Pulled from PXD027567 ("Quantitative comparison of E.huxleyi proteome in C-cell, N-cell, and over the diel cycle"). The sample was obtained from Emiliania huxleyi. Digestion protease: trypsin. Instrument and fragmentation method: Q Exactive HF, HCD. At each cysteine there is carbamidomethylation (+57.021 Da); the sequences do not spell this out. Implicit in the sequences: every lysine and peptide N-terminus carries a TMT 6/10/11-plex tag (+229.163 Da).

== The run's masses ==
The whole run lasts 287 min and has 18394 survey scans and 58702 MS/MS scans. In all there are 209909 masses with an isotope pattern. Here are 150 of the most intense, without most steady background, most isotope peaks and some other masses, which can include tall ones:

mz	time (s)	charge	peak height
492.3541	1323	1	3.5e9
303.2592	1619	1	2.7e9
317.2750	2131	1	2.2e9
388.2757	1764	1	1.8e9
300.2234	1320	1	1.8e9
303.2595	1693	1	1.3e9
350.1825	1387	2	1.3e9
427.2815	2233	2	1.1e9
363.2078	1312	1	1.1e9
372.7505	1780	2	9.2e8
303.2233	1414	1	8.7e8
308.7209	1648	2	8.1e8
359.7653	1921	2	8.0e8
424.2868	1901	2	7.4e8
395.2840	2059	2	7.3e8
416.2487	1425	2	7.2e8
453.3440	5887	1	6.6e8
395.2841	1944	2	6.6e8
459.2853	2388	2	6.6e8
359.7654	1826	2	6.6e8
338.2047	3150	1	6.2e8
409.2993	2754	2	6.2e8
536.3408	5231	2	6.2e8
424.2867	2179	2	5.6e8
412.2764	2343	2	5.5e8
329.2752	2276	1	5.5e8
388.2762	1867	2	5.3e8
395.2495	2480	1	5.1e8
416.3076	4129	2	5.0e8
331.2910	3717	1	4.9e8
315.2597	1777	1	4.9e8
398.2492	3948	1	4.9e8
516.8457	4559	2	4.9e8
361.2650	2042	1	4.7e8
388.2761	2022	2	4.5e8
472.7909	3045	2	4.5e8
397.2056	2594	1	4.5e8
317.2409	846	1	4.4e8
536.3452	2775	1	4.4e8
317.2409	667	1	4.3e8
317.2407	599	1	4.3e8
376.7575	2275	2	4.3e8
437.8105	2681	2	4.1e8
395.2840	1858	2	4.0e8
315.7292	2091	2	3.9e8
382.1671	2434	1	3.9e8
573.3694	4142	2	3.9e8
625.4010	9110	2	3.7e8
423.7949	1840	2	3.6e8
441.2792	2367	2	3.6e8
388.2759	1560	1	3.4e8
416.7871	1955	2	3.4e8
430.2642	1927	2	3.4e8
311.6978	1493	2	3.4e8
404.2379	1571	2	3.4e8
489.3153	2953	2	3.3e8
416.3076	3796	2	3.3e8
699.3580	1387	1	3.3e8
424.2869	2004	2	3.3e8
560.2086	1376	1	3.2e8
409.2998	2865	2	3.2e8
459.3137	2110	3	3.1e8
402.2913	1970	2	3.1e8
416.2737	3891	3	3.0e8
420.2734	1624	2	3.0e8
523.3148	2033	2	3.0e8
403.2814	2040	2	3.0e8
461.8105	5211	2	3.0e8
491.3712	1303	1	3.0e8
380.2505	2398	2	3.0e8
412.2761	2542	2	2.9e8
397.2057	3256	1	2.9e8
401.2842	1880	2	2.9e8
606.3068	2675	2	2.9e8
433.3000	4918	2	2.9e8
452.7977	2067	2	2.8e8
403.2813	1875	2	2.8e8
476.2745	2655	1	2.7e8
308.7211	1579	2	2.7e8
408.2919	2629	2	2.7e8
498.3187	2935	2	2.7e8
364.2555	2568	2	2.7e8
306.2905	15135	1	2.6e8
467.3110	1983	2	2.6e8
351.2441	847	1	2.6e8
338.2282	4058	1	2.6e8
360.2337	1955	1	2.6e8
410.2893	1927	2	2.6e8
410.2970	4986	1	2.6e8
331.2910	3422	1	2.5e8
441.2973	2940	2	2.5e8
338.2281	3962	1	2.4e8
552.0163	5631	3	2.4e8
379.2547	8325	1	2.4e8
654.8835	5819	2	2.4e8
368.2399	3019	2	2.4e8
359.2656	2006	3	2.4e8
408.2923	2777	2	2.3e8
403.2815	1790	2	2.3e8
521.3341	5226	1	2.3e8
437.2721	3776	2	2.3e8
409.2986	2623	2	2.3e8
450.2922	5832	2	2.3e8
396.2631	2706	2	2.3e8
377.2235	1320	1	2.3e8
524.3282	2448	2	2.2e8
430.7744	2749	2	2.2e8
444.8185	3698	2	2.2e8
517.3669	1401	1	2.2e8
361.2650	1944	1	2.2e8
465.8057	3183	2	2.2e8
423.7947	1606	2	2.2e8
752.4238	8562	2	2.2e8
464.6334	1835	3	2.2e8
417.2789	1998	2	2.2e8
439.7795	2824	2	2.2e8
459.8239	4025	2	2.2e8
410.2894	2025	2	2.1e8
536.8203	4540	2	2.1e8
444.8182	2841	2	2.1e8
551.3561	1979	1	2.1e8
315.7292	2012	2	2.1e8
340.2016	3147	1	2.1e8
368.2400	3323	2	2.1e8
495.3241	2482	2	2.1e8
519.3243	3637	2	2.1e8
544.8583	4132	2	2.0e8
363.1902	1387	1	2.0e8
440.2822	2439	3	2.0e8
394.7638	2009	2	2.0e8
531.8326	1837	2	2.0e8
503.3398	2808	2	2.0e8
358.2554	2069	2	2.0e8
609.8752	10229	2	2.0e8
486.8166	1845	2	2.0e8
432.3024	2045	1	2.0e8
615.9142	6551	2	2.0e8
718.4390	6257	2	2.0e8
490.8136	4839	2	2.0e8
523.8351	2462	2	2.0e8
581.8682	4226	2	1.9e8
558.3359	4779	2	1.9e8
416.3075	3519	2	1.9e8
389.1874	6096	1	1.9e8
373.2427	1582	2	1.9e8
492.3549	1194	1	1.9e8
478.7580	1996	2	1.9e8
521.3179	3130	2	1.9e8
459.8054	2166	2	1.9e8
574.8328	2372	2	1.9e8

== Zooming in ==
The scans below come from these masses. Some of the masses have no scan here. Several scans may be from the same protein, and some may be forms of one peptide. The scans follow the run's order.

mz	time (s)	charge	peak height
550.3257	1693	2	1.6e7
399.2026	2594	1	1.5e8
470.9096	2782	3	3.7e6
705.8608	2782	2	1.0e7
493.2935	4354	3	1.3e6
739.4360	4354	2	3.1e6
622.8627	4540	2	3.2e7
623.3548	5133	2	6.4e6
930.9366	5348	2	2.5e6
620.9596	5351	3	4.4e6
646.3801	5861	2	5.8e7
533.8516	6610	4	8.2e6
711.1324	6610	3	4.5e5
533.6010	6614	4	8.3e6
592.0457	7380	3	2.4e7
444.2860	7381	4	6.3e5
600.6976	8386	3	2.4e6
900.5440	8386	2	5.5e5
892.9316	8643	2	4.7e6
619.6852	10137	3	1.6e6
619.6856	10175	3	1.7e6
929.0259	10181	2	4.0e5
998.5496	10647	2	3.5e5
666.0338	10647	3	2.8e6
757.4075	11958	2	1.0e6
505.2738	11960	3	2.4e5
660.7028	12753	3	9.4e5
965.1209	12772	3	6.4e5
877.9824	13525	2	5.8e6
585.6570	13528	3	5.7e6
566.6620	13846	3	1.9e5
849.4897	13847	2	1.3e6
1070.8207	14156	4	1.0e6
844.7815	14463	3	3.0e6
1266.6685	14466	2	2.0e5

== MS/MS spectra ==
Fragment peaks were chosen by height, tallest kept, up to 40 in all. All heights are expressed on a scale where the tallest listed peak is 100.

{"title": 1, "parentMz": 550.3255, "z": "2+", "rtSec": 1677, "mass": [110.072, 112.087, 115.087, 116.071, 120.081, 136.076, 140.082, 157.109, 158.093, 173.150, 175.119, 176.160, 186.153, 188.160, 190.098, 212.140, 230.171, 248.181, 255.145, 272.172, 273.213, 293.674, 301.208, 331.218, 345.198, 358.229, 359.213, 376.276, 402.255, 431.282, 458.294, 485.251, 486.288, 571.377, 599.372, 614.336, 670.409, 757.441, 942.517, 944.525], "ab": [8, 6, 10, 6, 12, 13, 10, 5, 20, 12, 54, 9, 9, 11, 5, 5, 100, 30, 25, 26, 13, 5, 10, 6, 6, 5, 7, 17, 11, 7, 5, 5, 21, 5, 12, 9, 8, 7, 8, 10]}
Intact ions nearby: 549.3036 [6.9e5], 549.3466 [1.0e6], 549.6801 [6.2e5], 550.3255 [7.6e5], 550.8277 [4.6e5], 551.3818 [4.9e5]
Matched peaks: 175.119: y1+ +R | 272.172: y2+ +P | 301.208: b1+ +A | 358.229: b2+ +G | 486.288: b3+ +Q | 599.372: b4+ +I | 670.409: b5+ +A | 757.441: b6+ +S | 157.109: y1-H2O+ | 158.093: y1-NH3+ | 255.145: y2-NH3+ | 273.213: a1+ | 458.294: a3+ | 571.377: a4+ | 112.087: imm(R-NH3) | 230.171: tag ion
Best hit: AGQIASAPR (firm, 99%)
Protein: Photosystem I iron-sulfur center (psaC, Q4G3C1)

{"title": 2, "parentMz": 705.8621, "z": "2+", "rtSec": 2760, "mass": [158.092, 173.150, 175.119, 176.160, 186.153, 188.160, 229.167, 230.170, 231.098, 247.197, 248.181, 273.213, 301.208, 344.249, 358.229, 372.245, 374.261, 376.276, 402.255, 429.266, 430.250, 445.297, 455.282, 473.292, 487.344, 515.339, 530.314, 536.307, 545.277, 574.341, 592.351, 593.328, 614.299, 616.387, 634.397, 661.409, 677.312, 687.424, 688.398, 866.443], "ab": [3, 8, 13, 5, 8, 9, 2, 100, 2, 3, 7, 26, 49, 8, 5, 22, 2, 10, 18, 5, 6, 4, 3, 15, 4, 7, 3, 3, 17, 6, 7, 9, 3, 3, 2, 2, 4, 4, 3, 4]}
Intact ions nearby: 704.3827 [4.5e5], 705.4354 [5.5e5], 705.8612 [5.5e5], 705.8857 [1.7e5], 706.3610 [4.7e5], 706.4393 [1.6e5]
Matched peaks: 376.276: y1+ +K | 536.307: y2+ +C | 593.328: y3+ +G | 866.443: y5+ +CI | 301.208: b1+ +A | 430.250: b2+ +E | 545.277: b3+ +D | 688.398: y4-H2O+ | 273.213: a1+ | 402.255: a2+ | 230.170: tag ion
Best hit: AEDCIGCK (firm, 99%)
Protein: Photosystem I iron-sulfur center (psaC, Q4G3C1)

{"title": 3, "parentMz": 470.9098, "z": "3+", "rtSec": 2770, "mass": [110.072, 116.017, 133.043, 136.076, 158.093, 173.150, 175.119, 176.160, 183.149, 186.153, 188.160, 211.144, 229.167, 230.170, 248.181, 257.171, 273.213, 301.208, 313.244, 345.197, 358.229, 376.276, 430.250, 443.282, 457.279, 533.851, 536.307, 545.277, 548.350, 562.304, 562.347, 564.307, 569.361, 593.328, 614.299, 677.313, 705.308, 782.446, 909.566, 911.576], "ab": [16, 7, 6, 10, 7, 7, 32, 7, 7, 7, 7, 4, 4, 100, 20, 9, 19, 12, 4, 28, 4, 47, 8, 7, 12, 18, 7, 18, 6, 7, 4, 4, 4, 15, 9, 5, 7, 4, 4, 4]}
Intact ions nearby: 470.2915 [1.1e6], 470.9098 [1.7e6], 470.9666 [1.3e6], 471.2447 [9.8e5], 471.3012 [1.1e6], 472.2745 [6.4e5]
Same neutral mass as scan 2, in a different charge state and at about the same time. The peaks in common include scan 2's b1+, b2+, b3+, y1+, y2+ and y3+.
Matched peaks: 376.276: y1+ +K | 536.307: y2+ +C | 593.328: y3+ +G | 301.208: b1+ +A | 430.250: b2+ +E | 545.277: b3+ +D | 705.308: b4+ +C | 345.197: y4-NH3++ | 273.213: a1+ | 677.313: a4+ | 133.043: imm(C(cam)) | 230.170: tag ion
Best hit: AEDCIGCK (firm, 99%)
Protein: Photosystem I iron-sulfur center (psaC, Q4G3C1)

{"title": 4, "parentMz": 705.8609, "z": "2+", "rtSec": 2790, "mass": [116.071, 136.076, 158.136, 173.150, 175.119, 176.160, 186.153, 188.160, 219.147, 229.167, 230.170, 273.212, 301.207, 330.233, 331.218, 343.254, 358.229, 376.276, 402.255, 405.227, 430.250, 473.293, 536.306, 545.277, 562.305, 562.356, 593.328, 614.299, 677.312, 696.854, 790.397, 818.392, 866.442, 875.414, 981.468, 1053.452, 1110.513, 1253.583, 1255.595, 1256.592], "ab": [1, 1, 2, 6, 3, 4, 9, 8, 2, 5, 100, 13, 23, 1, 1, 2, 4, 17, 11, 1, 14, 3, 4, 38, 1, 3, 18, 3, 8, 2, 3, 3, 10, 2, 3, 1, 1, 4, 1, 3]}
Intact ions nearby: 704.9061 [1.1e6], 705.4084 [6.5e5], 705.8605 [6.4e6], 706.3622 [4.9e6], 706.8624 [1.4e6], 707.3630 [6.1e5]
The same neutral mass as scan 3, at another charge and at about the same time. Shared peaks include scan 3's b1+, b2+, b3+, y1+, y2+ and y3+.
Matched peaks: 376.276: y1+ +K | 536.306: y2+ +C | 593.328: y3+ +G | 866.442: y5+ +CI | 981.468: y6+ +D | 1110.513: y7+ +E | 301.207: b1+ +A | 430.250: b2+ +E | 545.277: b3+ +D | 818.392: b5+ +CI | 875.414: b6+ +G | 273.212: a1+ | 402.255: a2+ | 790.397: a5+ | 696.854: p-H2O++ | 230.170: tag ion
Best hit: AEDCIGCK (firm, 99%)
Protein: Photosystem I iron-sulfur center (psaC, Q4G3C1)

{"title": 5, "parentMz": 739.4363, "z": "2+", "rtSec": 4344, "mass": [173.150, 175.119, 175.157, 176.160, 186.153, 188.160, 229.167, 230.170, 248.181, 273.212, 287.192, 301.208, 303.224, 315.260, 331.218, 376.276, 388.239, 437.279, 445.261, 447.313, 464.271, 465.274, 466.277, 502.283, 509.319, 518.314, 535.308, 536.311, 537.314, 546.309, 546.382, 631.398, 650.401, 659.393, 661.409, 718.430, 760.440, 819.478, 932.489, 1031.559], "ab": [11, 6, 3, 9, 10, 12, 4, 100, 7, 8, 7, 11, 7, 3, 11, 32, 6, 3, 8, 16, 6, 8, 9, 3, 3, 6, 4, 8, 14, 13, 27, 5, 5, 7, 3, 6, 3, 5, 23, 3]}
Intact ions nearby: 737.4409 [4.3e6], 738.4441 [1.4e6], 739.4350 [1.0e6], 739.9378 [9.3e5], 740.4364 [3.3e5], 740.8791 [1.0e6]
Matched peaks: 376.276: y1+ +K | 447.313: y2+ +A | 546.382: y3+ +V | 661.409: y4+ +D | 718.430: y5+ +G | 819.478: y6+ +T | 331.218: b1+ +T | 388.239: b2+ +G | 445.261: b3+ +G | 546.309: b4+ +T | 659.393: b5+ +L | 760.440: b6+ +T | 932.489: b8+ +GD | 1031.559: b9+ +V | 303.224: a1+ | 518.314: a4+ | 631.398: a5+ | 230.170: tag ion
Best hit: TGGTLTGDVAK (firm, 99%)
Protein: Uncharacterized protein (EMIHUDRAFT_435359, R1CPK2)

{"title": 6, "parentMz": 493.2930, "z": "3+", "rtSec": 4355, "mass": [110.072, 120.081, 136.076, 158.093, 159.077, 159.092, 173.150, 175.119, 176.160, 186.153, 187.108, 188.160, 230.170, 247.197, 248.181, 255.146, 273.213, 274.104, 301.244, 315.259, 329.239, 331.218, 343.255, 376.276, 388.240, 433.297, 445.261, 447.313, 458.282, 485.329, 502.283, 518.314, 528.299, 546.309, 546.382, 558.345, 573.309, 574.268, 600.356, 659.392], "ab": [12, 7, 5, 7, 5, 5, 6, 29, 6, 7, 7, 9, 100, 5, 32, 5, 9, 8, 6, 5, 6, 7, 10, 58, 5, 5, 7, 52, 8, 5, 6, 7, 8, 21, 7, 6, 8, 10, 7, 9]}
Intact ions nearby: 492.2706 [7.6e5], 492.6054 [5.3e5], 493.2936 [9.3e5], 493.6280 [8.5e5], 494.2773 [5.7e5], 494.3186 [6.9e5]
Same neutral mass as scan 5, at another charge and at about the same time. The peaks in common include scan 5's b1+, b2+, b3+, b4+, b5+, y1+, y2+ and y3+.
Matched peaks: 376.276: y1+ +K | 447.313: y2+ +A | 546.382: y3+ +V | 331.218: b1+ +T | 388.240: b2+ +G | 445.261: b3+ +G | 546.309: b4+ +T | 659.392: b5+ +L | 528.299: b4-H2O+ | 518.314: a4+ | 274.104: internal TGD | 230.170: tag ion
Best hit: TGGTLTGDVAK (firm, 99%)
Protein: Uncharacterized protein (EMIHUDRAFT_435359, R1CPK2)

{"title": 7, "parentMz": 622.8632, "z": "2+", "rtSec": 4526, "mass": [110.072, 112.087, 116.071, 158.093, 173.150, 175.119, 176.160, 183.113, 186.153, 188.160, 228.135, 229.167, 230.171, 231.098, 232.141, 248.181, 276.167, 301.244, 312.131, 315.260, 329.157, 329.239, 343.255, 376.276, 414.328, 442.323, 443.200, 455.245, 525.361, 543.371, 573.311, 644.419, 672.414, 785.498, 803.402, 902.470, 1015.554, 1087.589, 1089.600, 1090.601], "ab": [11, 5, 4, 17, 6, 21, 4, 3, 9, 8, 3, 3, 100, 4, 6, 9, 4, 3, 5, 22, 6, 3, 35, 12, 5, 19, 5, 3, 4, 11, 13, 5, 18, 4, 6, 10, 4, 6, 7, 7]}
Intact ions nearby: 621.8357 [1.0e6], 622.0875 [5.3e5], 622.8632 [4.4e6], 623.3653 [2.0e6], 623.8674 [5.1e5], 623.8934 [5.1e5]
Matched peaks: 175.119: y1+ +R | 232.141: y2+ +G | 573.311: y5+ +LNN | 803.402: y7+ +TE | 902.470: y8+ +V | 343.255: b1+ +L | 442.323: b2+ +V | 543.371: b3+ +T | 672.414: b4+ +E | 785.498: b5+ +L | 158.093: y1-NH3+ | 329.157: y3-NH3+ | 443.200: y4-NH3+ | 525.361: b3-H2O+ | 315.260: a1+ | 414.328: a2+ | 644.419: a4+ | 228.135: internal LN | 231.098: internal TE | 112.087: imm(R-NH3) | 230.171: tag ion
Best hit: LVTELNNGR (firm, 99%)
Protein: Light harvesting protein (Lhcf23, R1EY91)

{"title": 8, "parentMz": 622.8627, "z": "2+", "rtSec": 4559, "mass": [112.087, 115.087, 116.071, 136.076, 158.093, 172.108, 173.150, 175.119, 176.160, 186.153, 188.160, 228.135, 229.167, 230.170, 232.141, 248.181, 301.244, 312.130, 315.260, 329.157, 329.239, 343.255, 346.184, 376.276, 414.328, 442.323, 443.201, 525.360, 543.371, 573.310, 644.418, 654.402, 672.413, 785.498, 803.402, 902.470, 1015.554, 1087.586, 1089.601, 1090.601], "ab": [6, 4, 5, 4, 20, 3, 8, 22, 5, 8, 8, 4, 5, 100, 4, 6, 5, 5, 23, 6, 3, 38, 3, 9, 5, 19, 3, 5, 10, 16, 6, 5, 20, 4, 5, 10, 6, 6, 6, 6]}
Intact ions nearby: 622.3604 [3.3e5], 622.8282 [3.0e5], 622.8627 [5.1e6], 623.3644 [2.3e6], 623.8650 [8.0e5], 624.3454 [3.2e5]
Same precursor as scan 7. Shared peaks include scan 7's b3+, b4+, b5+, y1+, y2+, y5+, y7+ and y8+.
Matched peaks: 175.119: y1+ +R | 232.141: y2+ +G | 346.184: y3+ +N | 573.310: y5+ +LN | 803.402: y7+ +TE | 902.470: y8+ +V | 343.255: b1+ +L | 442.323: b2+ +V | 543.371: b3+ +T | 672.413: b4+ +E | 785.498: b5+ +L | 158.093: y1-NH3+ | 329.157: y3-NH3+ | 443.201: y4-NH3+ | 525.360: b3-H2O+ | 654.402: b4-H2O+ | 315.260: a1+ | 414.328: a2+ | 644.418: a4+ | 228.135: internal LN | 112.087: imm(R-NH3) | 230.170: tag ion
Best hit: LVTELNNGR (firm, 99%)
Protein: Light harvesting protein (Lhcf23, R1EY91)

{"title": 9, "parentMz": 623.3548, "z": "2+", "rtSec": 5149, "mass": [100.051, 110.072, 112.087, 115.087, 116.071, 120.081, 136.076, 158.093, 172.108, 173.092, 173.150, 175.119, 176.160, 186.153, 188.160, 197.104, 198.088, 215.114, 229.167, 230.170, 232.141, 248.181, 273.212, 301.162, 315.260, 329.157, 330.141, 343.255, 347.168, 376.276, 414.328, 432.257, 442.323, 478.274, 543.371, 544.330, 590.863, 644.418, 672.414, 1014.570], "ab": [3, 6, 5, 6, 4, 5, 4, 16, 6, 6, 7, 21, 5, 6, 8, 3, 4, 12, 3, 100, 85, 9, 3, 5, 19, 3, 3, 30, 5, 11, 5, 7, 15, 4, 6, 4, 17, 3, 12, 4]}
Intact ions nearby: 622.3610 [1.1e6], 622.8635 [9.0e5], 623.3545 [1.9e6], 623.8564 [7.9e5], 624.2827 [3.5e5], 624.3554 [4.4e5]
Compared with scan 7, the neutral mass is about 0.98 Da heavier. Recurring here: that scan's b1+, b2+, b3+, b4+, y1+ and y2+.
Matched peaks: 175.119: y1+ +R | 232.141: y2+ +G | 347.168: y3+ +N(+0.98) | 343.255: b1+ +L | 442.323: b2+ +V | 543.371: b3+ +T | 672.414: b4+ +E | 1014.570: b7+ +LNN(+0.98) | 158.093: y1-NH3+ | 215.114: y2-NH3+ | 329.157: y3-H2O+ | 330.141: y3-NH3+ | 315.260: a1+ | 414.328: a2+ | 644.418: a4+ | 112.087: imm(R-NH3) | 230.170: tag ion
Best hit: LVTELNN(+0.98)GR (firm, 99%)
Protein: Light harvesting protein (Lhcf23, R1EY91)

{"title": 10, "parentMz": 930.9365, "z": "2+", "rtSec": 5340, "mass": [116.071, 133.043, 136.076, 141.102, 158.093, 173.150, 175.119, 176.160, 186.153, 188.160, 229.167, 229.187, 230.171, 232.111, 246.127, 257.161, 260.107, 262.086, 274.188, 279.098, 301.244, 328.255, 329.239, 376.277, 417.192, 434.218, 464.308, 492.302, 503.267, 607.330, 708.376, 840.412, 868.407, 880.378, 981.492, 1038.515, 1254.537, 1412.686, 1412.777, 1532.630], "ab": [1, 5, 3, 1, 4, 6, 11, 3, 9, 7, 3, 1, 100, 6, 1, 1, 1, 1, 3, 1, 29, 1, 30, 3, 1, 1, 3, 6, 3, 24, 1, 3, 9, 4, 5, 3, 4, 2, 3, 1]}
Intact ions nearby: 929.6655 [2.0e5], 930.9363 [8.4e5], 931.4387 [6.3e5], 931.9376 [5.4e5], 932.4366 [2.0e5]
Matched peaks: 175.119: y1+ +R | 274.188: y2+ +V | 434.218: y3+ +C | 880.378: y7+ | 1254.537: y10+ +TCI | 1532.630: y12+ +YD | 329.239: b1+ +V | 492.302: b2+ +Y | 607.330: b3+ +D | 708.376: b4+ +T | 868.407: b5+ +C | 981.492: b6+ +I | 1038.515: b7+ +G | 158.093: y1-NH3+ | 257.161: y2-NH3+ | 417.192: y3-NH3+ | 301.244: a1+ | 464.308: a2+ | 840.412: a5+ | 232.111: internal CV-CO | 260.107: internal CV | 262.086: internal TC | 279.098: internal YD | 133.043: imm(C(cam)) | 136.076: imm(Y) | 230.171: tag ion
Best hit: VYDTCIGCTQCVR (firm, 99%)
Protein: Photosystem I iron-sulfur center (psaC, Q4G3C1)

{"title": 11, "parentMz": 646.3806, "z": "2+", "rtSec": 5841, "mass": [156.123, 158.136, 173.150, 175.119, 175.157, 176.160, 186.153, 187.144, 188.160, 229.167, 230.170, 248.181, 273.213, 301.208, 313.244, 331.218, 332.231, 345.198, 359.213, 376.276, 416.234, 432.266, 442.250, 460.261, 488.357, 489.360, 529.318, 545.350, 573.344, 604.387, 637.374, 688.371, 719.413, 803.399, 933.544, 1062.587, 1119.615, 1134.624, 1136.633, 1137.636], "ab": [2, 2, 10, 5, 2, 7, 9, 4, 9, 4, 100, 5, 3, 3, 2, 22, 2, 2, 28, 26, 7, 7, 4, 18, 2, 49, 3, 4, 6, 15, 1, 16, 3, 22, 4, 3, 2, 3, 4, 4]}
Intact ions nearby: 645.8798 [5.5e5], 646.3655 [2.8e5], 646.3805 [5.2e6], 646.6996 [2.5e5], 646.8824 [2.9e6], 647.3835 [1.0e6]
Matched peaks: none
Best hit: none found

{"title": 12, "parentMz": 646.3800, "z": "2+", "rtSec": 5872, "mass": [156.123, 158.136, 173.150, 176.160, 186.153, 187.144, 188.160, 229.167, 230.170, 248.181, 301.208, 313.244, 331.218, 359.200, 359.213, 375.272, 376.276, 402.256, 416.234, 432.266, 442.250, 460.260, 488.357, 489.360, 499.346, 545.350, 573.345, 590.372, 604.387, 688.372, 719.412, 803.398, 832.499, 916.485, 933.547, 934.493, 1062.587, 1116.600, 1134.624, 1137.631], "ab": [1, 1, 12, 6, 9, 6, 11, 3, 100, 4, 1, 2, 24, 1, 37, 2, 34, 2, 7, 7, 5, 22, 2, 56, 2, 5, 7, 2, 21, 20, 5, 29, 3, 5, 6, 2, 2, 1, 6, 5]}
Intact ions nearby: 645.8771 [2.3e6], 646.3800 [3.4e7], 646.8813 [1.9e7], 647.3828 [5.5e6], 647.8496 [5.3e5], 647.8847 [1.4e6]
Matched peaks: 376.276: y1+ +K | 489.360: y2+ +L | 604.387: y3+ +D | 832.499: y5+ +DL | 933.547: y6+ +T | 359.213: b1+ +E | 460.260: b2+ +T | 688.372: b4+ +DL | 803.398: b5+ +D | 916.485: b6+ +L | 442.250: b2-H2O+ | 331.218: a1+ | 432.266: a2+ | 230.170: tag ion
Best hit: ETDLDLK (speculative, 30%)

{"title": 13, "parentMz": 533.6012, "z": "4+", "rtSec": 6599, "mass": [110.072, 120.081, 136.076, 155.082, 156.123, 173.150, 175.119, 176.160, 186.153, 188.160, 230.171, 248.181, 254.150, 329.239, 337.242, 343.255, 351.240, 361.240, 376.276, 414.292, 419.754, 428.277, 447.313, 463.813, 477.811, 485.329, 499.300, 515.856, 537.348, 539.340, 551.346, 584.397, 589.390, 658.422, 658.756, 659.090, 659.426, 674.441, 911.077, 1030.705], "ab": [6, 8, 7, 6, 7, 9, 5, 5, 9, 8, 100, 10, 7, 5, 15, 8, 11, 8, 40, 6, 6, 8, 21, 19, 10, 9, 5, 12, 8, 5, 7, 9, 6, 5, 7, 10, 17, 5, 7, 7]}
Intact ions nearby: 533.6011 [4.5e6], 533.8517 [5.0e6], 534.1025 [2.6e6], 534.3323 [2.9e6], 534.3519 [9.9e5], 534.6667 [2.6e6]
Matched peaks: 376.276: y1+ +K | 1030.705: y5+ | 515.856: y5++ | 589.390: y6++ +F | 351.240: b3++ +GGK | 428.277: b5++ +PG | 477.811: b6++ +V | 551.346: b7++ +F | 254.150: internal PGV | 120.081: imm(F) | 230.171: tag ion
Best hit: GGKPGVFPSLKK (good, 90%)
Protein: Light harvesting protein (Lhcf23, R1EY91)

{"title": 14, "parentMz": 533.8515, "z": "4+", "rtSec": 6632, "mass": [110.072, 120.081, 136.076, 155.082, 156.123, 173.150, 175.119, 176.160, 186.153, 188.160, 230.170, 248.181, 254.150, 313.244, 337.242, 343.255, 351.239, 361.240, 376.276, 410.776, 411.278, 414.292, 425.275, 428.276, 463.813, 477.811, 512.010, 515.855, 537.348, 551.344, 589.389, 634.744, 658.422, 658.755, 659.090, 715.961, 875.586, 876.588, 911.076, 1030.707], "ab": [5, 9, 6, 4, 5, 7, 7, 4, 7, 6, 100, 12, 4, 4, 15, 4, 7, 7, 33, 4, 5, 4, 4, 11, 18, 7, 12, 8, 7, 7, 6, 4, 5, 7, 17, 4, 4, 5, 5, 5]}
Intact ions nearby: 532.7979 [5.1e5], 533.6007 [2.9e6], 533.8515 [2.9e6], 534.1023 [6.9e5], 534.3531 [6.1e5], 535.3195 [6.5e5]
Matched peaks: 376.276: y1+ +K | 1030.707: y5+ | 515.855: y5++ | 589.389: y6++ +F | 715.961: y9++ +PGV | 351.239: b3++ +GGK | 428.276: b5++ +PG | 477.811: b6++ +V | 551.344: b7++ +F | 658.422: y8-H2O++ | 254.150: internal PGV | 120.081: imm(F) | 230.170: tag ion
Best hit: GGKPGVFPSLKK selected as M+1 (fair, 80%)
Protein: Light harvesting protein (Lhcf23, R1EY91), if the peptide is right

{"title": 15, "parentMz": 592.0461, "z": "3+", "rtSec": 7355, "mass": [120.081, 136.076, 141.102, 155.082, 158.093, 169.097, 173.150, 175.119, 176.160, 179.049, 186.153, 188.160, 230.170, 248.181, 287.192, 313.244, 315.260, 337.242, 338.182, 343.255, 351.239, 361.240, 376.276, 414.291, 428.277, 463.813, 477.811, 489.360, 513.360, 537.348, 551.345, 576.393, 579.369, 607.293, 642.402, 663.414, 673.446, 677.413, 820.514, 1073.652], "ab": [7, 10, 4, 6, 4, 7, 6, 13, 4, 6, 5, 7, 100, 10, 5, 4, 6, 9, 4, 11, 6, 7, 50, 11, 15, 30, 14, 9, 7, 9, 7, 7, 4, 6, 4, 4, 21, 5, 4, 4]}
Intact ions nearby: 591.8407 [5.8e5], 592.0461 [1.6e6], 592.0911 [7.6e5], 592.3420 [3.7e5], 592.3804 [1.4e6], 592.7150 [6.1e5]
Against scan 13, this peptide measures about 357.26 Da lighter. Recurring here: scan 13's b3++, b5++, b6++, b7++ and y1+. Shifted by that mass: that scan's y5+ to 673.446 (y4+ here).
Matched peaks: 376.276: y1+ +K | 489.360: y2+ +L | 576.393: y3+ +S | 673.446: y4+ +P | 820.514: y5+ +F | 1073.652: y8+ +PGV | 287.192: b1+ +G | 351.239: b3++ +GK | 428.277: b5++ +PG | 477.811: b6++ +V | 551.345: b7++ +F | 120.081: imm(F) | 230.170: tag ion
Best hit: GGKPGVFPSLK (firm, 99%)
Protein: Light harvesting protein (Lhcf23, R1EY91)

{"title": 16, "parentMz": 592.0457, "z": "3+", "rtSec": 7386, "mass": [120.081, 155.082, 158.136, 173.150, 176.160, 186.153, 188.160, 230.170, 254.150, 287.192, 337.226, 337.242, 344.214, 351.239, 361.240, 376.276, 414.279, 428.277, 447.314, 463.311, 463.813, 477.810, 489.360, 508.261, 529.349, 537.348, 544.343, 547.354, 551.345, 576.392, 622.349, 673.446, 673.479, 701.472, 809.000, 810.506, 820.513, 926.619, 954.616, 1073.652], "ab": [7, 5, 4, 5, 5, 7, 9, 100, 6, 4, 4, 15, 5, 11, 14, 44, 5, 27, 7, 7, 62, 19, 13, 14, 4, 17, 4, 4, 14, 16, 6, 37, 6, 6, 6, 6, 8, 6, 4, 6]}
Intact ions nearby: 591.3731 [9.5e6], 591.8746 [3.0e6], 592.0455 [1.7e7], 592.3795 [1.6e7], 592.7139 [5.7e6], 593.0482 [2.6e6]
Same precursor as scan 15. Recurring here: scan 15's b6++, b7++, y1+, y2+, y3+, y4+, y5+ and y8+.
Matched peaks: 376.276: y1+ +K | 489.360: y2+ +L | 576.392: y3+ +S | 673.446: y4+ +P | 337.226: y4++ | 820.513: y5+ +F | 1073.652: y8+ +PGV | 287.192: b1+ +G | 344.214: b2+ +G | 701.472: b3+ +K | 351.239: b3++ | 428.277: b5++ +PG | 954.616: b6+ +V | 477.810: b6++ | 551.345: b7++ +F | 673.479: a3+ | 926.619: a6+ | 155.082: internal PG | 254.150: internal PGV | 120.081: imm(F) | 230.170: tag ion
Best hit: GGKPGVFPSLK (firm, 99%)
Protein: Light harvesting protein (Lhcf23, R1EY91)

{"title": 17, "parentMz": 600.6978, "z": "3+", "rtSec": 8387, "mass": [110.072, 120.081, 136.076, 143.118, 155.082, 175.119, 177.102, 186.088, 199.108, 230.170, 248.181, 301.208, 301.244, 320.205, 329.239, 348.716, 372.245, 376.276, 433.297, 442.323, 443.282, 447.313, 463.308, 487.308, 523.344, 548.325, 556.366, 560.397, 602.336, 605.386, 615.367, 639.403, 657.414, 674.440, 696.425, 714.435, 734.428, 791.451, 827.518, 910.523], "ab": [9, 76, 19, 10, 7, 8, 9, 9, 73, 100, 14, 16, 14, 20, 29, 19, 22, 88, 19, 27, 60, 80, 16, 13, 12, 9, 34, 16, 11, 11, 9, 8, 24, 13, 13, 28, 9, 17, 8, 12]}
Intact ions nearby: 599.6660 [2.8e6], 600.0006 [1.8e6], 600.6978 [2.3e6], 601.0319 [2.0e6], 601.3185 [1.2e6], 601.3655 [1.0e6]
Matched peaks: 376.276: y1+ +K | 447.313: y2+ +A | 560.397: y3+ +L | 674.440: y4+ +N | 301.208: b1+ +A | 372.245: b2+ +A | 443.282: b3+ +A | 556.366: b4+ +L | 657.414: b5+ +T | 714.435: b6+ +G | 827.518: b7+ +L | 639.403: b5-H2O+ | 696.425: b6-H2O+ | 186.088: internal NA | 230.170: tag ion
Best hit: AAALTGLNNANLAK (firm, 99%)
Protein: Uncharacterized protein (EMIHUDRAFT_435359, R1CPK2)

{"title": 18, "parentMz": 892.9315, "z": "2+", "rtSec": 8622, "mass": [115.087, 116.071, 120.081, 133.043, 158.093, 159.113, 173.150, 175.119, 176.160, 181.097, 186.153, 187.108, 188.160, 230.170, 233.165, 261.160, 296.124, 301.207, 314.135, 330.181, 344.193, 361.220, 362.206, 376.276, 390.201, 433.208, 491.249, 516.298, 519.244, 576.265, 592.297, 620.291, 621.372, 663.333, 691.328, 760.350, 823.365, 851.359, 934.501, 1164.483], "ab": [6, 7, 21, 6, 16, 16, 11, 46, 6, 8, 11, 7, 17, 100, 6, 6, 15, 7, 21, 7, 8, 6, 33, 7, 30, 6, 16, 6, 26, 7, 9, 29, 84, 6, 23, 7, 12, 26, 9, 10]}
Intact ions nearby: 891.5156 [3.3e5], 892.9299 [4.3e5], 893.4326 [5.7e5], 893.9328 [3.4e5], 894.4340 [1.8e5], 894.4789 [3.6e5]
Matched peaks: 175.119: y1+ +R | 361.220: y3+ +SV | 621.372: y5+ +FL | 934.501: y8+ +PTD | 390.201: b1+ +C | 519.244: b2+ +E | 620.291: b3+ +T | 691.328: b4+ +A | 851.359: b5+ +C | 1164.483: b8+ +PTD | 158.093: y1-NH3+ | 344.193: y3-NH3+ | 362.206: a1+ | 491.249: a2+ | 592.297: a3+ | 663.333: a4+ | 823.365: a5+ | 159.113: internal SV-CO | 187.108: internal SV | 233.165: internal FL-CO | 261.160: internal FL | 296.124: internal PTD-H2O | 314.135: internal PTD | 120.081: imm(F) | 133.043: imm(C(cam)) | 230.170: tag ion
Best hit: CETACPTDFLSVR (firm, 99%)
Protein: Photosystem I iron-sulfur center (psaC, Q4G3C1)

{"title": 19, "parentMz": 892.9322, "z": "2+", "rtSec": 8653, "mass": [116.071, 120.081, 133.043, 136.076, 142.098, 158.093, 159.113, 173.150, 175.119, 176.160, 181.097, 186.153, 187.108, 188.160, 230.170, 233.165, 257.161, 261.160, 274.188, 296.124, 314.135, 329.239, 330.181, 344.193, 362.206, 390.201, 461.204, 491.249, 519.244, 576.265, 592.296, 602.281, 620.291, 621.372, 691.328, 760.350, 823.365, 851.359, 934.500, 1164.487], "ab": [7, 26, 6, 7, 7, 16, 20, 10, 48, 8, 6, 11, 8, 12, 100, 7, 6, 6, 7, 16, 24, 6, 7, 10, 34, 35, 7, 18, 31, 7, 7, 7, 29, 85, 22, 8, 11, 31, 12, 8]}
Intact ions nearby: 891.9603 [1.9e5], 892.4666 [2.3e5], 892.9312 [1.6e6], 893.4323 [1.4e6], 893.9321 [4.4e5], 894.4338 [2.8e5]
Same precursor as scan 18. Recurring here: scan 18's b2+, b3+, b4+, b5+, b8+, y1+, y5+ and y8+.
Matched peaks: 175.119: y1+ +R | 274.188: y2+ +V | 621.372: y5+ +FLS | 934.500: y8+ +PTD | 390.201: b1+ +C | 519.244: b2+ +E | 620.291: b3+ +T | 691.328: b4+ +A | 851.359: b5+ +C | 1164.487: b8+ +PTD | 158.093: y1-NH3+ | 257.161: y2-NH3+ | 344.193: y3-NH3+ | 602.281: b3-H2O+ | 362.206: a1+ | 491.249: a2+ | 592.296: a3+ | 823.365: a5+ | 159.113: internal SV-CO | 187.108: internal SV | 233.165: internal FL-CO | 261.160: internal FL | 296.124: internal PTD-H2O | 314.135: internal PTD | 461.204: internal PTDF | 120.081: imm(F) | 133.043: imm(C(cam)) | 230.170: tag ion
Best hit: CETACPTDFLSVR (firm, 99%)
Protein: Photosystem I iron-sulfur center (psaC, Q4G3C1)

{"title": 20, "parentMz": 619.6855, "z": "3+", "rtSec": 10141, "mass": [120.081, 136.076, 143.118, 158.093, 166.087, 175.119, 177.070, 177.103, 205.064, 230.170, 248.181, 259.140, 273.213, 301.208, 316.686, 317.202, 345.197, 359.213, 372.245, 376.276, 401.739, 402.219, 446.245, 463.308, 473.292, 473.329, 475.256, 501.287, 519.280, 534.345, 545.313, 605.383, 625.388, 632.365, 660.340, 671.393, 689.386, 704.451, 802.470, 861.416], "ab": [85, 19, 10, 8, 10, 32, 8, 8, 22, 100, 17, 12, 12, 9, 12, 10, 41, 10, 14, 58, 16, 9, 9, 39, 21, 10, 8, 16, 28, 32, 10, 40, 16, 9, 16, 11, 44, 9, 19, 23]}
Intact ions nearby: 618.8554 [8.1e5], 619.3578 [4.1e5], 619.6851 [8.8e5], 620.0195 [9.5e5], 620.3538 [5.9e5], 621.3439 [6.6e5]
Matched peaks: 376.276: y1+ +K | 463.308: y2+ +S | 534.345: y3+ +A | 605.383: y4+ +A | 704.451: y5+ +V | 301.208: b1+ +A | 372.245: b2+ +A | 519.280: b3+ +M(+15.99) | 632.365: b4+ +L | 689.386: b5+ +G | 802.470: b6+ +I | 625.388: b5-CH4SO+ | 273.213: a1+ | 177.070: internal M(+15.99)G-CO | 205.064: internal M(+15.99)G | 120.081: imm(F) | 230.170: tag ion
Best hit: AAM(+15.99)LGIM(+15.99)GFVAASK (firm, 99%)
Protein: Light harvesting protein (Lhcf23, R1EY91)

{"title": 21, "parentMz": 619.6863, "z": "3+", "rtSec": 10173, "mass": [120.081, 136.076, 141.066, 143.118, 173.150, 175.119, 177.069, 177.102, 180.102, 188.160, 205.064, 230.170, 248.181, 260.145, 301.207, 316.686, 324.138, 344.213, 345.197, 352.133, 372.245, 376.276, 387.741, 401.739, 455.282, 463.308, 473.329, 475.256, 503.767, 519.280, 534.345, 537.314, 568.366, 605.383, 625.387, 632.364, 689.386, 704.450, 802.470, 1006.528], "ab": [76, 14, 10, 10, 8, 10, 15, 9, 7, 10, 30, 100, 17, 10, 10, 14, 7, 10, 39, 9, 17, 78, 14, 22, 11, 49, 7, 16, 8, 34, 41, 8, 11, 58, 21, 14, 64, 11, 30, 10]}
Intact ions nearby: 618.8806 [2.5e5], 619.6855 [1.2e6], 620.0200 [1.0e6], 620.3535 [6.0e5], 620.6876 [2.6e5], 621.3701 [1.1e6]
Same precursor as scan 20. Shared peaks include that scan's b4+, b5+, b6+, y1+, y2+, y3+, y4+ and y5+.
Matched peaks: 376.276: y1+ +K | 463.308: y2+ +S | 534.345: y3+ +A | 605.383: y4+ +A | 704.450: y5+ +V | 301.207: b1+ +A | 372.245: b2+ +A | 519.280: b3+ +M(+15.99) | 632.364: b4+ +L | 689.386: b5+ +G | 802.470: b6+ +I | 1006.528: b8+ +M(+15.99)G | 344.213: y5-NH3++ | 455.282: b3-CH4SO+ | 568.366: b4-CH4SO+ | 625.387: b5-CH4SO+ | 177.069: internal M(+15.99)G-CO | 205.064: internal M(+15.99)G | 352.133: internal M(+15.99)GF | 120.081: imm(F) | 230.170: tag ion
Best hit: AAM(+15.99)LGIM(+15.99)GFVAASK (firm, 99%)
Protein: Light harvesting protein (Lhcf23, R1EY91)

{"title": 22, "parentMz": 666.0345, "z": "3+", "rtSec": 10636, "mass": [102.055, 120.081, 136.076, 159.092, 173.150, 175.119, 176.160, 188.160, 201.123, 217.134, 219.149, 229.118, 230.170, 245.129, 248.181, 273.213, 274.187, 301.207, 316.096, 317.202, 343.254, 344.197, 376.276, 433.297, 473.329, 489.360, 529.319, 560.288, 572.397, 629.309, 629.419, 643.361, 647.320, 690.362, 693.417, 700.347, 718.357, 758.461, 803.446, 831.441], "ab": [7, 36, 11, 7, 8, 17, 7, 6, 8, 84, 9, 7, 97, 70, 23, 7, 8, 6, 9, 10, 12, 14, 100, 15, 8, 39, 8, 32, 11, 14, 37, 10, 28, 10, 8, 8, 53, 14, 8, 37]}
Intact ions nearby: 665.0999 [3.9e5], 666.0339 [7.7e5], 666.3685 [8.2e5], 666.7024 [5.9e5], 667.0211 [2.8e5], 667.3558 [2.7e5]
Matched peaks: 376.276: y1+ +K | 489.360: y2+ +L | 693.417: y4+ +GM(+15.99) | 317.202: b1+ +S | 560.288: b4+ +AGD | 647.320: b5+ +S | 718.357: b6+ +A | 831.441: b7+ +L | 572.397: y3-CH4SO+ | 629.419: y4-CH4SO+ | 758.461: y5-CH4SO+ | 629.309: b5-H2O+ | 700.347: b6-H2O+ | 690.362: a6+ | 803.446: a7+ | 201.123: internal VE-CO | 217.134: internal PF-CO | 229.118: internal VE | 245.129: internal PF | 344.197: internal PFV | 102.055: imm(E) | 120.081: imm(F) | 230.170: tag ion
Best hit: SAGDSALPFVEGM(+15.99)LK (firm, 99%)
Protein: Light harvesting protein (Lhcf23, R1EY91)

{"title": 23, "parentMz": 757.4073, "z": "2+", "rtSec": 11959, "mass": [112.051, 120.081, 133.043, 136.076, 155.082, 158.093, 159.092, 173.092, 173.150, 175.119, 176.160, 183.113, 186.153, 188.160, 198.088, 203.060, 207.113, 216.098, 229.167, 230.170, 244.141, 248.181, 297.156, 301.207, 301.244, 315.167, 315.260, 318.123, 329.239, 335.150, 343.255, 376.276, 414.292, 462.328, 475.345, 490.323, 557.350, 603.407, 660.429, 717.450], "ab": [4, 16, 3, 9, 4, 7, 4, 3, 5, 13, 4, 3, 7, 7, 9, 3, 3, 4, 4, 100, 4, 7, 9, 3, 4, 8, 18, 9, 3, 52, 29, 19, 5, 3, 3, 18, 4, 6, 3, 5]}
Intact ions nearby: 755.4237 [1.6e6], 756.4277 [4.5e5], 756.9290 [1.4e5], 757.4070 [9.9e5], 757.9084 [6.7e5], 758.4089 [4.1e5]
Matched peaks: 175.119: y1+ +R | 335.150: y2+ +C | 343.255: b1+ +I | 490.323: b2+ +F | 603.407: b3+ +I | 660.429: b4+ +G | 717.450: b5+ +G | 158.093: y1-NH3+ | 318.123: y2-NH3+ | 315.260: a1+ | 462.328: a2+ | 315.167: internal GGLS | 120.081: imm(F) | 133.043: imm(C(cam)) | 230.170: tag ion
Best hit: IFIGGLSFDCR (firm, 99%)
Protein: RRM domain-containing protein (EHUX00137_LOCUS18030, A0A7S3WDI6)

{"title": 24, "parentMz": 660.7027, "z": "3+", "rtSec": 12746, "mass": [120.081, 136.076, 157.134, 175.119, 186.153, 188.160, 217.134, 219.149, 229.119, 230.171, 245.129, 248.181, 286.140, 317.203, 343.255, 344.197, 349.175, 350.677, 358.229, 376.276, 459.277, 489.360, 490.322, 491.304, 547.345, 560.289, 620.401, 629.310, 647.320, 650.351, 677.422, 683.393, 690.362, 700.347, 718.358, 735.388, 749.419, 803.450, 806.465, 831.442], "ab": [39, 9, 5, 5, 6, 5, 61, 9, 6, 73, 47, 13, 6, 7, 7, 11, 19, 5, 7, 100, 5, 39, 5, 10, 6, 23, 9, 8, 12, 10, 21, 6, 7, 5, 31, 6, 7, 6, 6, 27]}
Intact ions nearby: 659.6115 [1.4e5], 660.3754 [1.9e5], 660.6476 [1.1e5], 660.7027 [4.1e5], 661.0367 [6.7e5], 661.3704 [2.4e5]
Compared with scan 22, the neutral mass is about 16.00 Da lighter. The peaks in common include that scan's b1+, b4+, b5+, b6+, b7+, y1+ and y2+. Shifted by that mass: that scan's y4+ to 677.422.
Matched peaks: 376.276: y1+ +K | 489.360: y2+ +L | 620.401: y3+ +M | 677.422: y4+ +G | 806.465: y5+ +E | 317.203: b1+ +S | 560.289: b4+ +AGD | 647.320: b5+ +S | 718.358: b6+ +A | 831.442: b7+ +L | 629.310: b5-H2O+ | 700.347: b6-H2O+ | 690.362: a6+ | 803.450: a7+ | 217.134: internal PF-CO | 229.119: internal VE | 245.129: internal PF | 286.140: internal VEG | 344.197: internal PFV | 120.081: imm(F) | 230.171: tag ion
Best hit: SAGDSALPFVEGMLK (firm, 99%)
Protein: Light harvesting protein (Lhcf23, R1EY91)

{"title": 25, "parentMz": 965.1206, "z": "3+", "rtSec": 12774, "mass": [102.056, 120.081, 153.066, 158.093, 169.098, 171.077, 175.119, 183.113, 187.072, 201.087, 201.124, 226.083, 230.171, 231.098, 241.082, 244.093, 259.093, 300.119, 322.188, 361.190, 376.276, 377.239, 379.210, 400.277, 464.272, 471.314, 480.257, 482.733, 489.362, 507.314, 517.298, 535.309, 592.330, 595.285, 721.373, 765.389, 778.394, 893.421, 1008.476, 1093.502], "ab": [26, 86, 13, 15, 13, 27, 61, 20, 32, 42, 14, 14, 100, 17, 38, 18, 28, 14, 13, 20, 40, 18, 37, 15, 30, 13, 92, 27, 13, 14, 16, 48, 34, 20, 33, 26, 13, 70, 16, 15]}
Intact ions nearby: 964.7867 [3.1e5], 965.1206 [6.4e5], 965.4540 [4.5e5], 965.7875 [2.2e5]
Matched peaks: 175.119: y1+ +R | 322.188: y2+ +F | 379.210: y3+ +G | 480.257: y4+ +T | 595.285: y5+ +D | 765.389: y7+ +GL | 1008.476: y9+ +NE | 377.239: b1+ +F | 464.272: b2+ +S | 535.309: b3+ +A | 592.330: b4+ +G | 721.373: b5+ +E | 778.394: b6+ +G | 893.421: b7+ +D | 1093.502: b9+ +AE | 158.093: y1-NH3+ | 517.298: b3-H2O+ | 507.314: a3+ | 187.072: internal GE | 201.087: internal AE | 226.083: internal NE-H2O | 231.098: internal TE | 241.082: internal EE-H2O | 244.093: internal NE | 259.093: internal EE | 361.190: internal FVN | 102.056: imm(E) | 120.081: imm(F) | 230.171: tag ion
Best hit: FSAGEGDAEEVSTEFVNEGLDTGFR selected as M+1 (firm, 99%)
Protein: Uncharacterized protein (EMIHUDRAFT_435359, R1CPK2)

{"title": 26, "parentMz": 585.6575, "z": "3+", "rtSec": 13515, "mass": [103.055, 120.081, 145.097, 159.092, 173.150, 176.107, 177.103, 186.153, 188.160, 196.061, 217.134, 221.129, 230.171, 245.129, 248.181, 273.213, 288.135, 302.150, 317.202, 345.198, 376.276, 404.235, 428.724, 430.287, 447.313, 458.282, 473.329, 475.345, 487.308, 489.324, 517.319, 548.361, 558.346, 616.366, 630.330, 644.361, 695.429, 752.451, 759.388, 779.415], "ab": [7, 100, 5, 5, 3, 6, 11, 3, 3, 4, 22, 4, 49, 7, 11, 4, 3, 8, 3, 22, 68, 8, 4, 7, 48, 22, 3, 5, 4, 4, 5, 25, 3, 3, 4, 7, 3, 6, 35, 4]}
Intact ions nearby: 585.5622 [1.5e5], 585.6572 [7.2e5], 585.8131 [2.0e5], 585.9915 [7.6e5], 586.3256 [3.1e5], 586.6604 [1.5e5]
Matched peaks: 376.276: y1+ +K | 447.313: y2+ +A | 548.361: y3+ +T | 695.429: y4+ +F | 752.451: y5+ +G | 345.198: b1+ +D | 458.282: b2+ +L | 644.361: b3+ +W | 759.388: b4+ +D | 317.202: a1+ | 430.287: a2+ | 616.366: a3+ | 217.134: internal PF-CO | 245.129: internal PF | 302.150: internal PFG | 120.081: imm(F) | 159.092: imm(W) | 230.171: tag ion
Best hit: DLWDPFGFTAK (firm, 99%)
Protein: Light harvesting protein (Lhcf23, R1EY91)

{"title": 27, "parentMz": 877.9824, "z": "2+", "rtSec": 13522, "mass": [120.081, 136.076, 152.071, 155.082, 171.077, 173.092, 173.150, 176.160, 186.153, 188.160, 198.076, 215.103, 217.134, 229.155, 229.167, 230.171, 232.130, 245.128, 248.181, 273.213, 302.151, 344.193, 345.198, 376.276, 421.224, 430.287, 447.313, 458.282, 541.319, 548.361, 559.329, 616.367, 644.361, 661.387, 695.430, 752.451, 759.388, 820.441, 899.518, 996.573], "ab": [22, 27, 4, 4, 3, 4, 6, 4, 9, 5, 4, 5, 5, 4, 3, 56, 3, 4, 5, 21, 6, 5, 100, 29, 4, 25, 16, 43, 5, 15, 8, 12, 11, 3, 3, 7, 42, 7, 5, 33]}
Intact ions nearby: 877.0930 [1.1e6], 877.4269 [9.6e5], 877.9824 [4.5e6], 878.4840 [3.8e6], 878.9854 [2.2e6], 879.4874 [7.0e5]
The same neutral mass as scan 26, at another charge and at about the same time. Recurring here: scan 26's b2+, b3+, b4+, y1+, y2+, y3+, y4+ and y5+.
Matched peaks: 376.276: y1+ +K | 447.313: y2+ +A | 548.361: y3+ +T | 695.430: y4+ +F | 752.451: y5+ +G | 899.518: y6+ +F | 996.573: y7+ +P | 345.198: b1+ +D | 458.282: b2+ +L | 644.361: b3+ +W | 759.388: b4+ +D | 430.287: a2+ | 616.367: a3+ | 155.082: internal TA-H2O | 173.092: internal TA | 217.134: internal PF-CO | 245.128: internal PF | 302.151: internal PFG | 120.081: imm(F) | 230.171: tag ion
Best hit: DLWDPFGFTAK (firm, 99%)
Protein: Light harvesting protein (Lhcf23, R1EY91)

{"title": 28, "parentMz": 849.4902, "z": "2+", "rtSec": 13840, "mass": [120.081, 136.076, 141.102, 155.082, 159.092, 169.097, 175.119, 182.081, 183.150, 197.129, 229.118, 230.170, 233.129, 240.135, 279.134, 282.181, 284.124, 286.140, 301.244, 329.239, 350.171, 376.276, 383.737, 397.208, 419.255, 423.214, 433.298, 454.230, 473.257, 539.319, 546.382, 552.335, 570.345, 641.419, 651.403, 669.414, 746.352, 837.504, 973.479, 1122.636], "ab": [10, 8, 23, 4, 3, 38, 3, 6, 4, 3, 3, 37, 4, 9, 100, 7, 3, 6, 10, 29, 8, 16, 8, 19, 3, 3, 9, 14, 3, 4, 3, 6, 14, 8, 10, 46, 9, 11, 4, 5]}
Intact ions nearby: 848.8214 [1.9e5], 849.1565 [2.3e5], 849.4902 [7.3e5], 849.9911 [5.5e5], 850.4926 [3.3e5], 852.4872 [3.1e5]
Matched peaks: 182.081: y1+ +Y | 279.134: y2+ +P | 350.171: y3+ +A | 329.239: b1+ +V | 570.345: b4+ +PGS | 669.414: b5+ +V | 837.504: b7+ +PA | 1122.636: b10+ +LDG | 552.335: b4-H2O+ | 651.403: b5-H2O+ | 301.244: a1+ | 641.419: a5+ | 141.102: internal PA-CO | 155.082: internal PG | 169.097: internal PA | 197.129: internal VP | 229.118: internal LD | 282.181: internal PAL | 286.140: internal LDG | 397.208: internal PALD | 454.230: internal PALDG | 136.076: imm(Y) | 230.170: tag ion
Best hit: VPGSVPALDGLIAPY (firm, 99%)
Protein: Light harvesting protein (Lhcf23, R1EY91)

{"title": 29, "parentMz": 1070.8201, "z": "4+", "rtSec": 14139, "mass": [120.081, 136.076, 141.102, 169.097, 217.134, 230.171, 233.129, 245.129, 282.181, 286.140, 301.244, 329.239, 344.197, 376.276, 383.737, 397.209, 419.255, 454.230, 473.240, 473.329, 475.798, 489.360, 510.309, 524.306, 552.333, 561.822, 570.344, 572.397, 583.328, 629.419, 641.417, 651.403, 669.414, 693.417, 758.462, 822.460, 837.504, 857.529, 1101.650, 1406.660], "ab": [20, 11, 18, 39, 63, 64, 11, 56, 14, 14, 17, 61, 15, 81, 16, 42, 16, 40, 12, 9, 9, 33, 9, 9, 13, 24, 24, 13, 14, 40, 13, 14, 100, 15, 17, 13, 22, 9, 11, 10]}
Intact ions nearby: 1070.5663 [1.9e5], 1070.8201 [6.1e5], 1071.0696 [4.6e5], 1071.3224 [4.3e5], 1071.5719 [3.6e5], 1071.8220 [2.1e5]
Compared with scan 22, this peptide measures about 2284.17 Da heavier. The peaks in common include that scan's y1+, y2+ and y4+.
Matched peaks: 376.276: y1+ +K | 489.360: y2+ +L | 693.417: y4+ +GM(+15.99) | 822.460: y5+ +E | 583.328: y8++ +PFV | 329.239: b1+ +V | 570.344: b4+ +PGS | 669.414: b5+ +V | 837.504: b7+ +PA | 572.397: y3-CH4SO+ | 629.419: y4-CH4SO+ | 758.462: y5-CH4SO+ | 857.529: y6-CH4SO+ | 1101.650: y8-CH4SO+ | 552.333: b4-H2O+ | 651.403: b5-H2O+ | 301.244: a1+ | 641.417: a5+ | 141.102: internal PA-CO | 169.097: internal PA | 217.134: internal PF-CO | 245.129: internal PF | 282.181: internal PAL | 286.140: internal LDG | 344.197: internal PFV | 397.209: internal PALD | 454.230: internal PALDG | 473.240: internal PFVE | 120.081: imm(F) | 136.076: imm(Y) | 230.171: tag ion
Best hit: VPGSVPALDGLIAPYSGEVM(+15.99)APFSAGDSALPFVEGM(+15.99)LK (tentative, 60%)
Protein: Light harvesting protein (Lhcf23, R1EY91), if the peptide is right

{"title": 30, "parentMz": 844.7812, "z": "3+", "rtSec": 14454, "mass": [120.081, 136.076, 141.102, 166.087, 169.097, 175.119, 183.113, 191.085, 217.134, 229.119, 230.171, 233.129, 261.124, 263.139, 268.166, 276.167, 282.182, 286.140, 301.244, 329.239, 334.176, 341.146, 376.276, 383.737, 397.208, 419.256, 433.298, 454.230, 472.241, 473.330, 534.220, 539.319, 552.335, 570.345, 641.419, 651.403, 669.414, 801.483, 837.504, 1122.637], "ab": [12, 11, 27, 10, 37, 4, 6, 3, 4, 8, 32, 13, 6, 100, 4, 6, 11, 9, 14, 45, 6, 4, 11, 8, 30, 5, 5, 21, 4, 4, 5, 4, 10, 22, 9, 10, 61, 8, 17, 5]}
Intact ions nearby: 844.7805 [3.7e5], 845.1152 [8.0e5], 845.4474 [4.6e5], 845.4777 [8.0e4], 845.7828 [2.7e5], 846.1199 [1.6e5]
Compared with scan 28, the neutral mass is about 834.36 Da heavier. Recurring here: that scan's b1+, b4+, b5+, b7+ and b10+.
Matched peaks: 166.087: y1+ +F | 263.139: y2+ +P | 334.176: y3+ +A | 329.239: b1+ +V | 570.345: b4+ +PGS | 669.414: b5+ +V | 837.504: b7+ +PA | 1122.637: b10+ +LDG | 552.335: b4-H2O+ | 651.403: b5-H2O+ | 301.244: a1+ | 641.419: a5+ | 141.102: internal PA-CO | 169.097: internal PA | 229.119: internal LD | 233.129: internal PY-CO | 261.124: internal PY | 268.166: internal VPA | 282.182: internal PAL | 286.140: internal LDG | 397.208: internal PALD | 454.230: internal PALDG | 534.220: internal PYSGE | 120.081: imm(F) | 136.076: imm(Y) | 230.171: tag ion
Best hit: VPGSVPALDGLIAPYSGEVM(+15.99)APF (good, 85%)
Protein: Light harvesting protein (Lhcf23, R1EY91)

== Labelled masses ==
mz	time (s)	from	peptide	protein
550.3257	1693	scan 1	AGQIASAPR	psaC
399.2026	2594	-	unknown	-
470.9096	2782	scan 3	AEDCIGCK	psaC
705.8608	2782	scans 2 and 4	AEDCIGCK	psaC
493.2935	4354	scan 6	TGGTLTGDVAK	Uncharacterized protein (R1CPK2)
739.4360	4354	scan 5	TGGTLTGDVAK	Uncharacterized protein (R1CPK2)
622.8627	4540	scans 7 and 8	LVTELNNGR	Lhcf23
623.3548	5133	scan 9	LVTELNN(+0.98)GR	Lhcf23
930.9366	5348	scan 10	VYDTCIGCTQCVR	psaC
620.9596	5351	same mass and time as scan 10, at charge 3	VYDTCIGCTQCVR	psaC
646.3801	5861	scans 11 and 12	ETDLDLK (only a guess)	-
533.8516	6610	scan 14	GGKPGVFPSLKK selected as M+1 (uncertain)	Lhcf23, if the peptide is right
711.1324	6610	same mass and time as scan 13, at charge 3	GGKPGVFPSLKK	Lhcf23
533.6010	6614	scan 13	GGKPGVFPSLKK	Lhcf23
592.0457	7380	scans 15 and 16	GGKPGVFPSLK	Lhcf23
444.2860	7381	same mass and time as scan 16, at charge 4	GGKPGVFPSLK	Lhcf23
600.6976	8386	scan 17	AAALTGLNNANLAK	Uncharacterized protein (R1CPK2)
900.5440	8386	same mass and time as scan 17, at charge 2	AAALTGLNNANLAK	Uncharacterized protein (R1CPK2)
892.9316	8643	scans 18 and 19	CETACPTDFLSVR	psaC
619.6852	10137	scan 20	AAM(+15.99)LGIM(+15.99)GFVAASK	Lhcf23
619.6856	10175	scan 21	AAM(+15.99)LGIM(+15.99)GFVAASK	Lhcf23
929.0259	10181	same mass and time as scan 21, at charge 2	AAM(+15.99)LGIM(+15.99)GFVAASK	Lhcf23
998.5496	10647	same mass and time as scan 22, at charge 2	SAGDSALPFVEGM(+15.99)LK	Lhcf23
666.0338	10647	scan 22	SAGDSALPFVEGM(+15.99)LK	Lhcf23
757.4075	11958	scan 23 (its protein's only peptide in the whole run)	IFIGGLSFDCR	RRM domain-containing protein (A0A7S3WDI6) (rests on one peptide)
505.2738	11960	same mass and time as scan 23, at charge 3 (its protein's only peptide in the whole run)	IFIGGLSFDCR	RRM domain-containing protein (A0A7S3WDI6) (rests on one peptide)
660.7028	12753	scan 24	SAGDSALPFVEGMLK	Lhcf23
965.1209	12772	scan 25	FSAGEGDAEEVSTEFVNEGLDTGFR selected as M+1	Uncharacterized protein (R1CPK2)
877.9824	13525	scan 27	DLWDPFGFTAK	Lhcf23
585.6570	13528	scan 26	DLWDPFGFTAK	Lhcf23
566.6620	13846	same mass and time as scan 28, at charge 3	VPGSVPALDGLIAPY	Lhcf23
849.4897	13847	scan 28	VPGSVPALDGLIAPY	Lhcf23
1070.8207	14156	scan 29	VPGSVPALDGLIAPYSGEVM(+15.99)APFSAGDSALPFVEGM(+15.99)LK (uncertain)	Lhcf23, if the peptide is right
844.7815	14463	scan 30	VPGSVPALDGLIAPYSGEVM(+15.99)APF	Lhcf23
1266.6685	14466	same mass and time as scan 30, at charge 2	VPGSVPALDGLIAPYSGEVM(+15.99)APF	Lhcf23

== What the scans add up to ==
- Scans 1, 2, 3, 4, 10, 18 and 19: 4 peptides of Photosystem I iron-sulfur center (psaC, Q4G3C1). These scans cover residues 7-19, 36-52 and 54-66 of its 81 residues.
- Scans 5, 6, 17 and 25: 3 peptides of Uncharacterized protein (EMIHUDRAFT_435359, R1CPK2). These scans cover residues 81-94 and 100-135 of its 318 residues.
- Scans 7, 8, 9, 13, 15, 16, 20, 21, 22, 24, 26, 27, 28 and 30: 8 peptides of Light harvesting protein (Lhcf23, R1EY91). These scans cover residues 166-177, 181-191 and 201-261 of its 265 residues. Scans 14 and 29 may belong here too.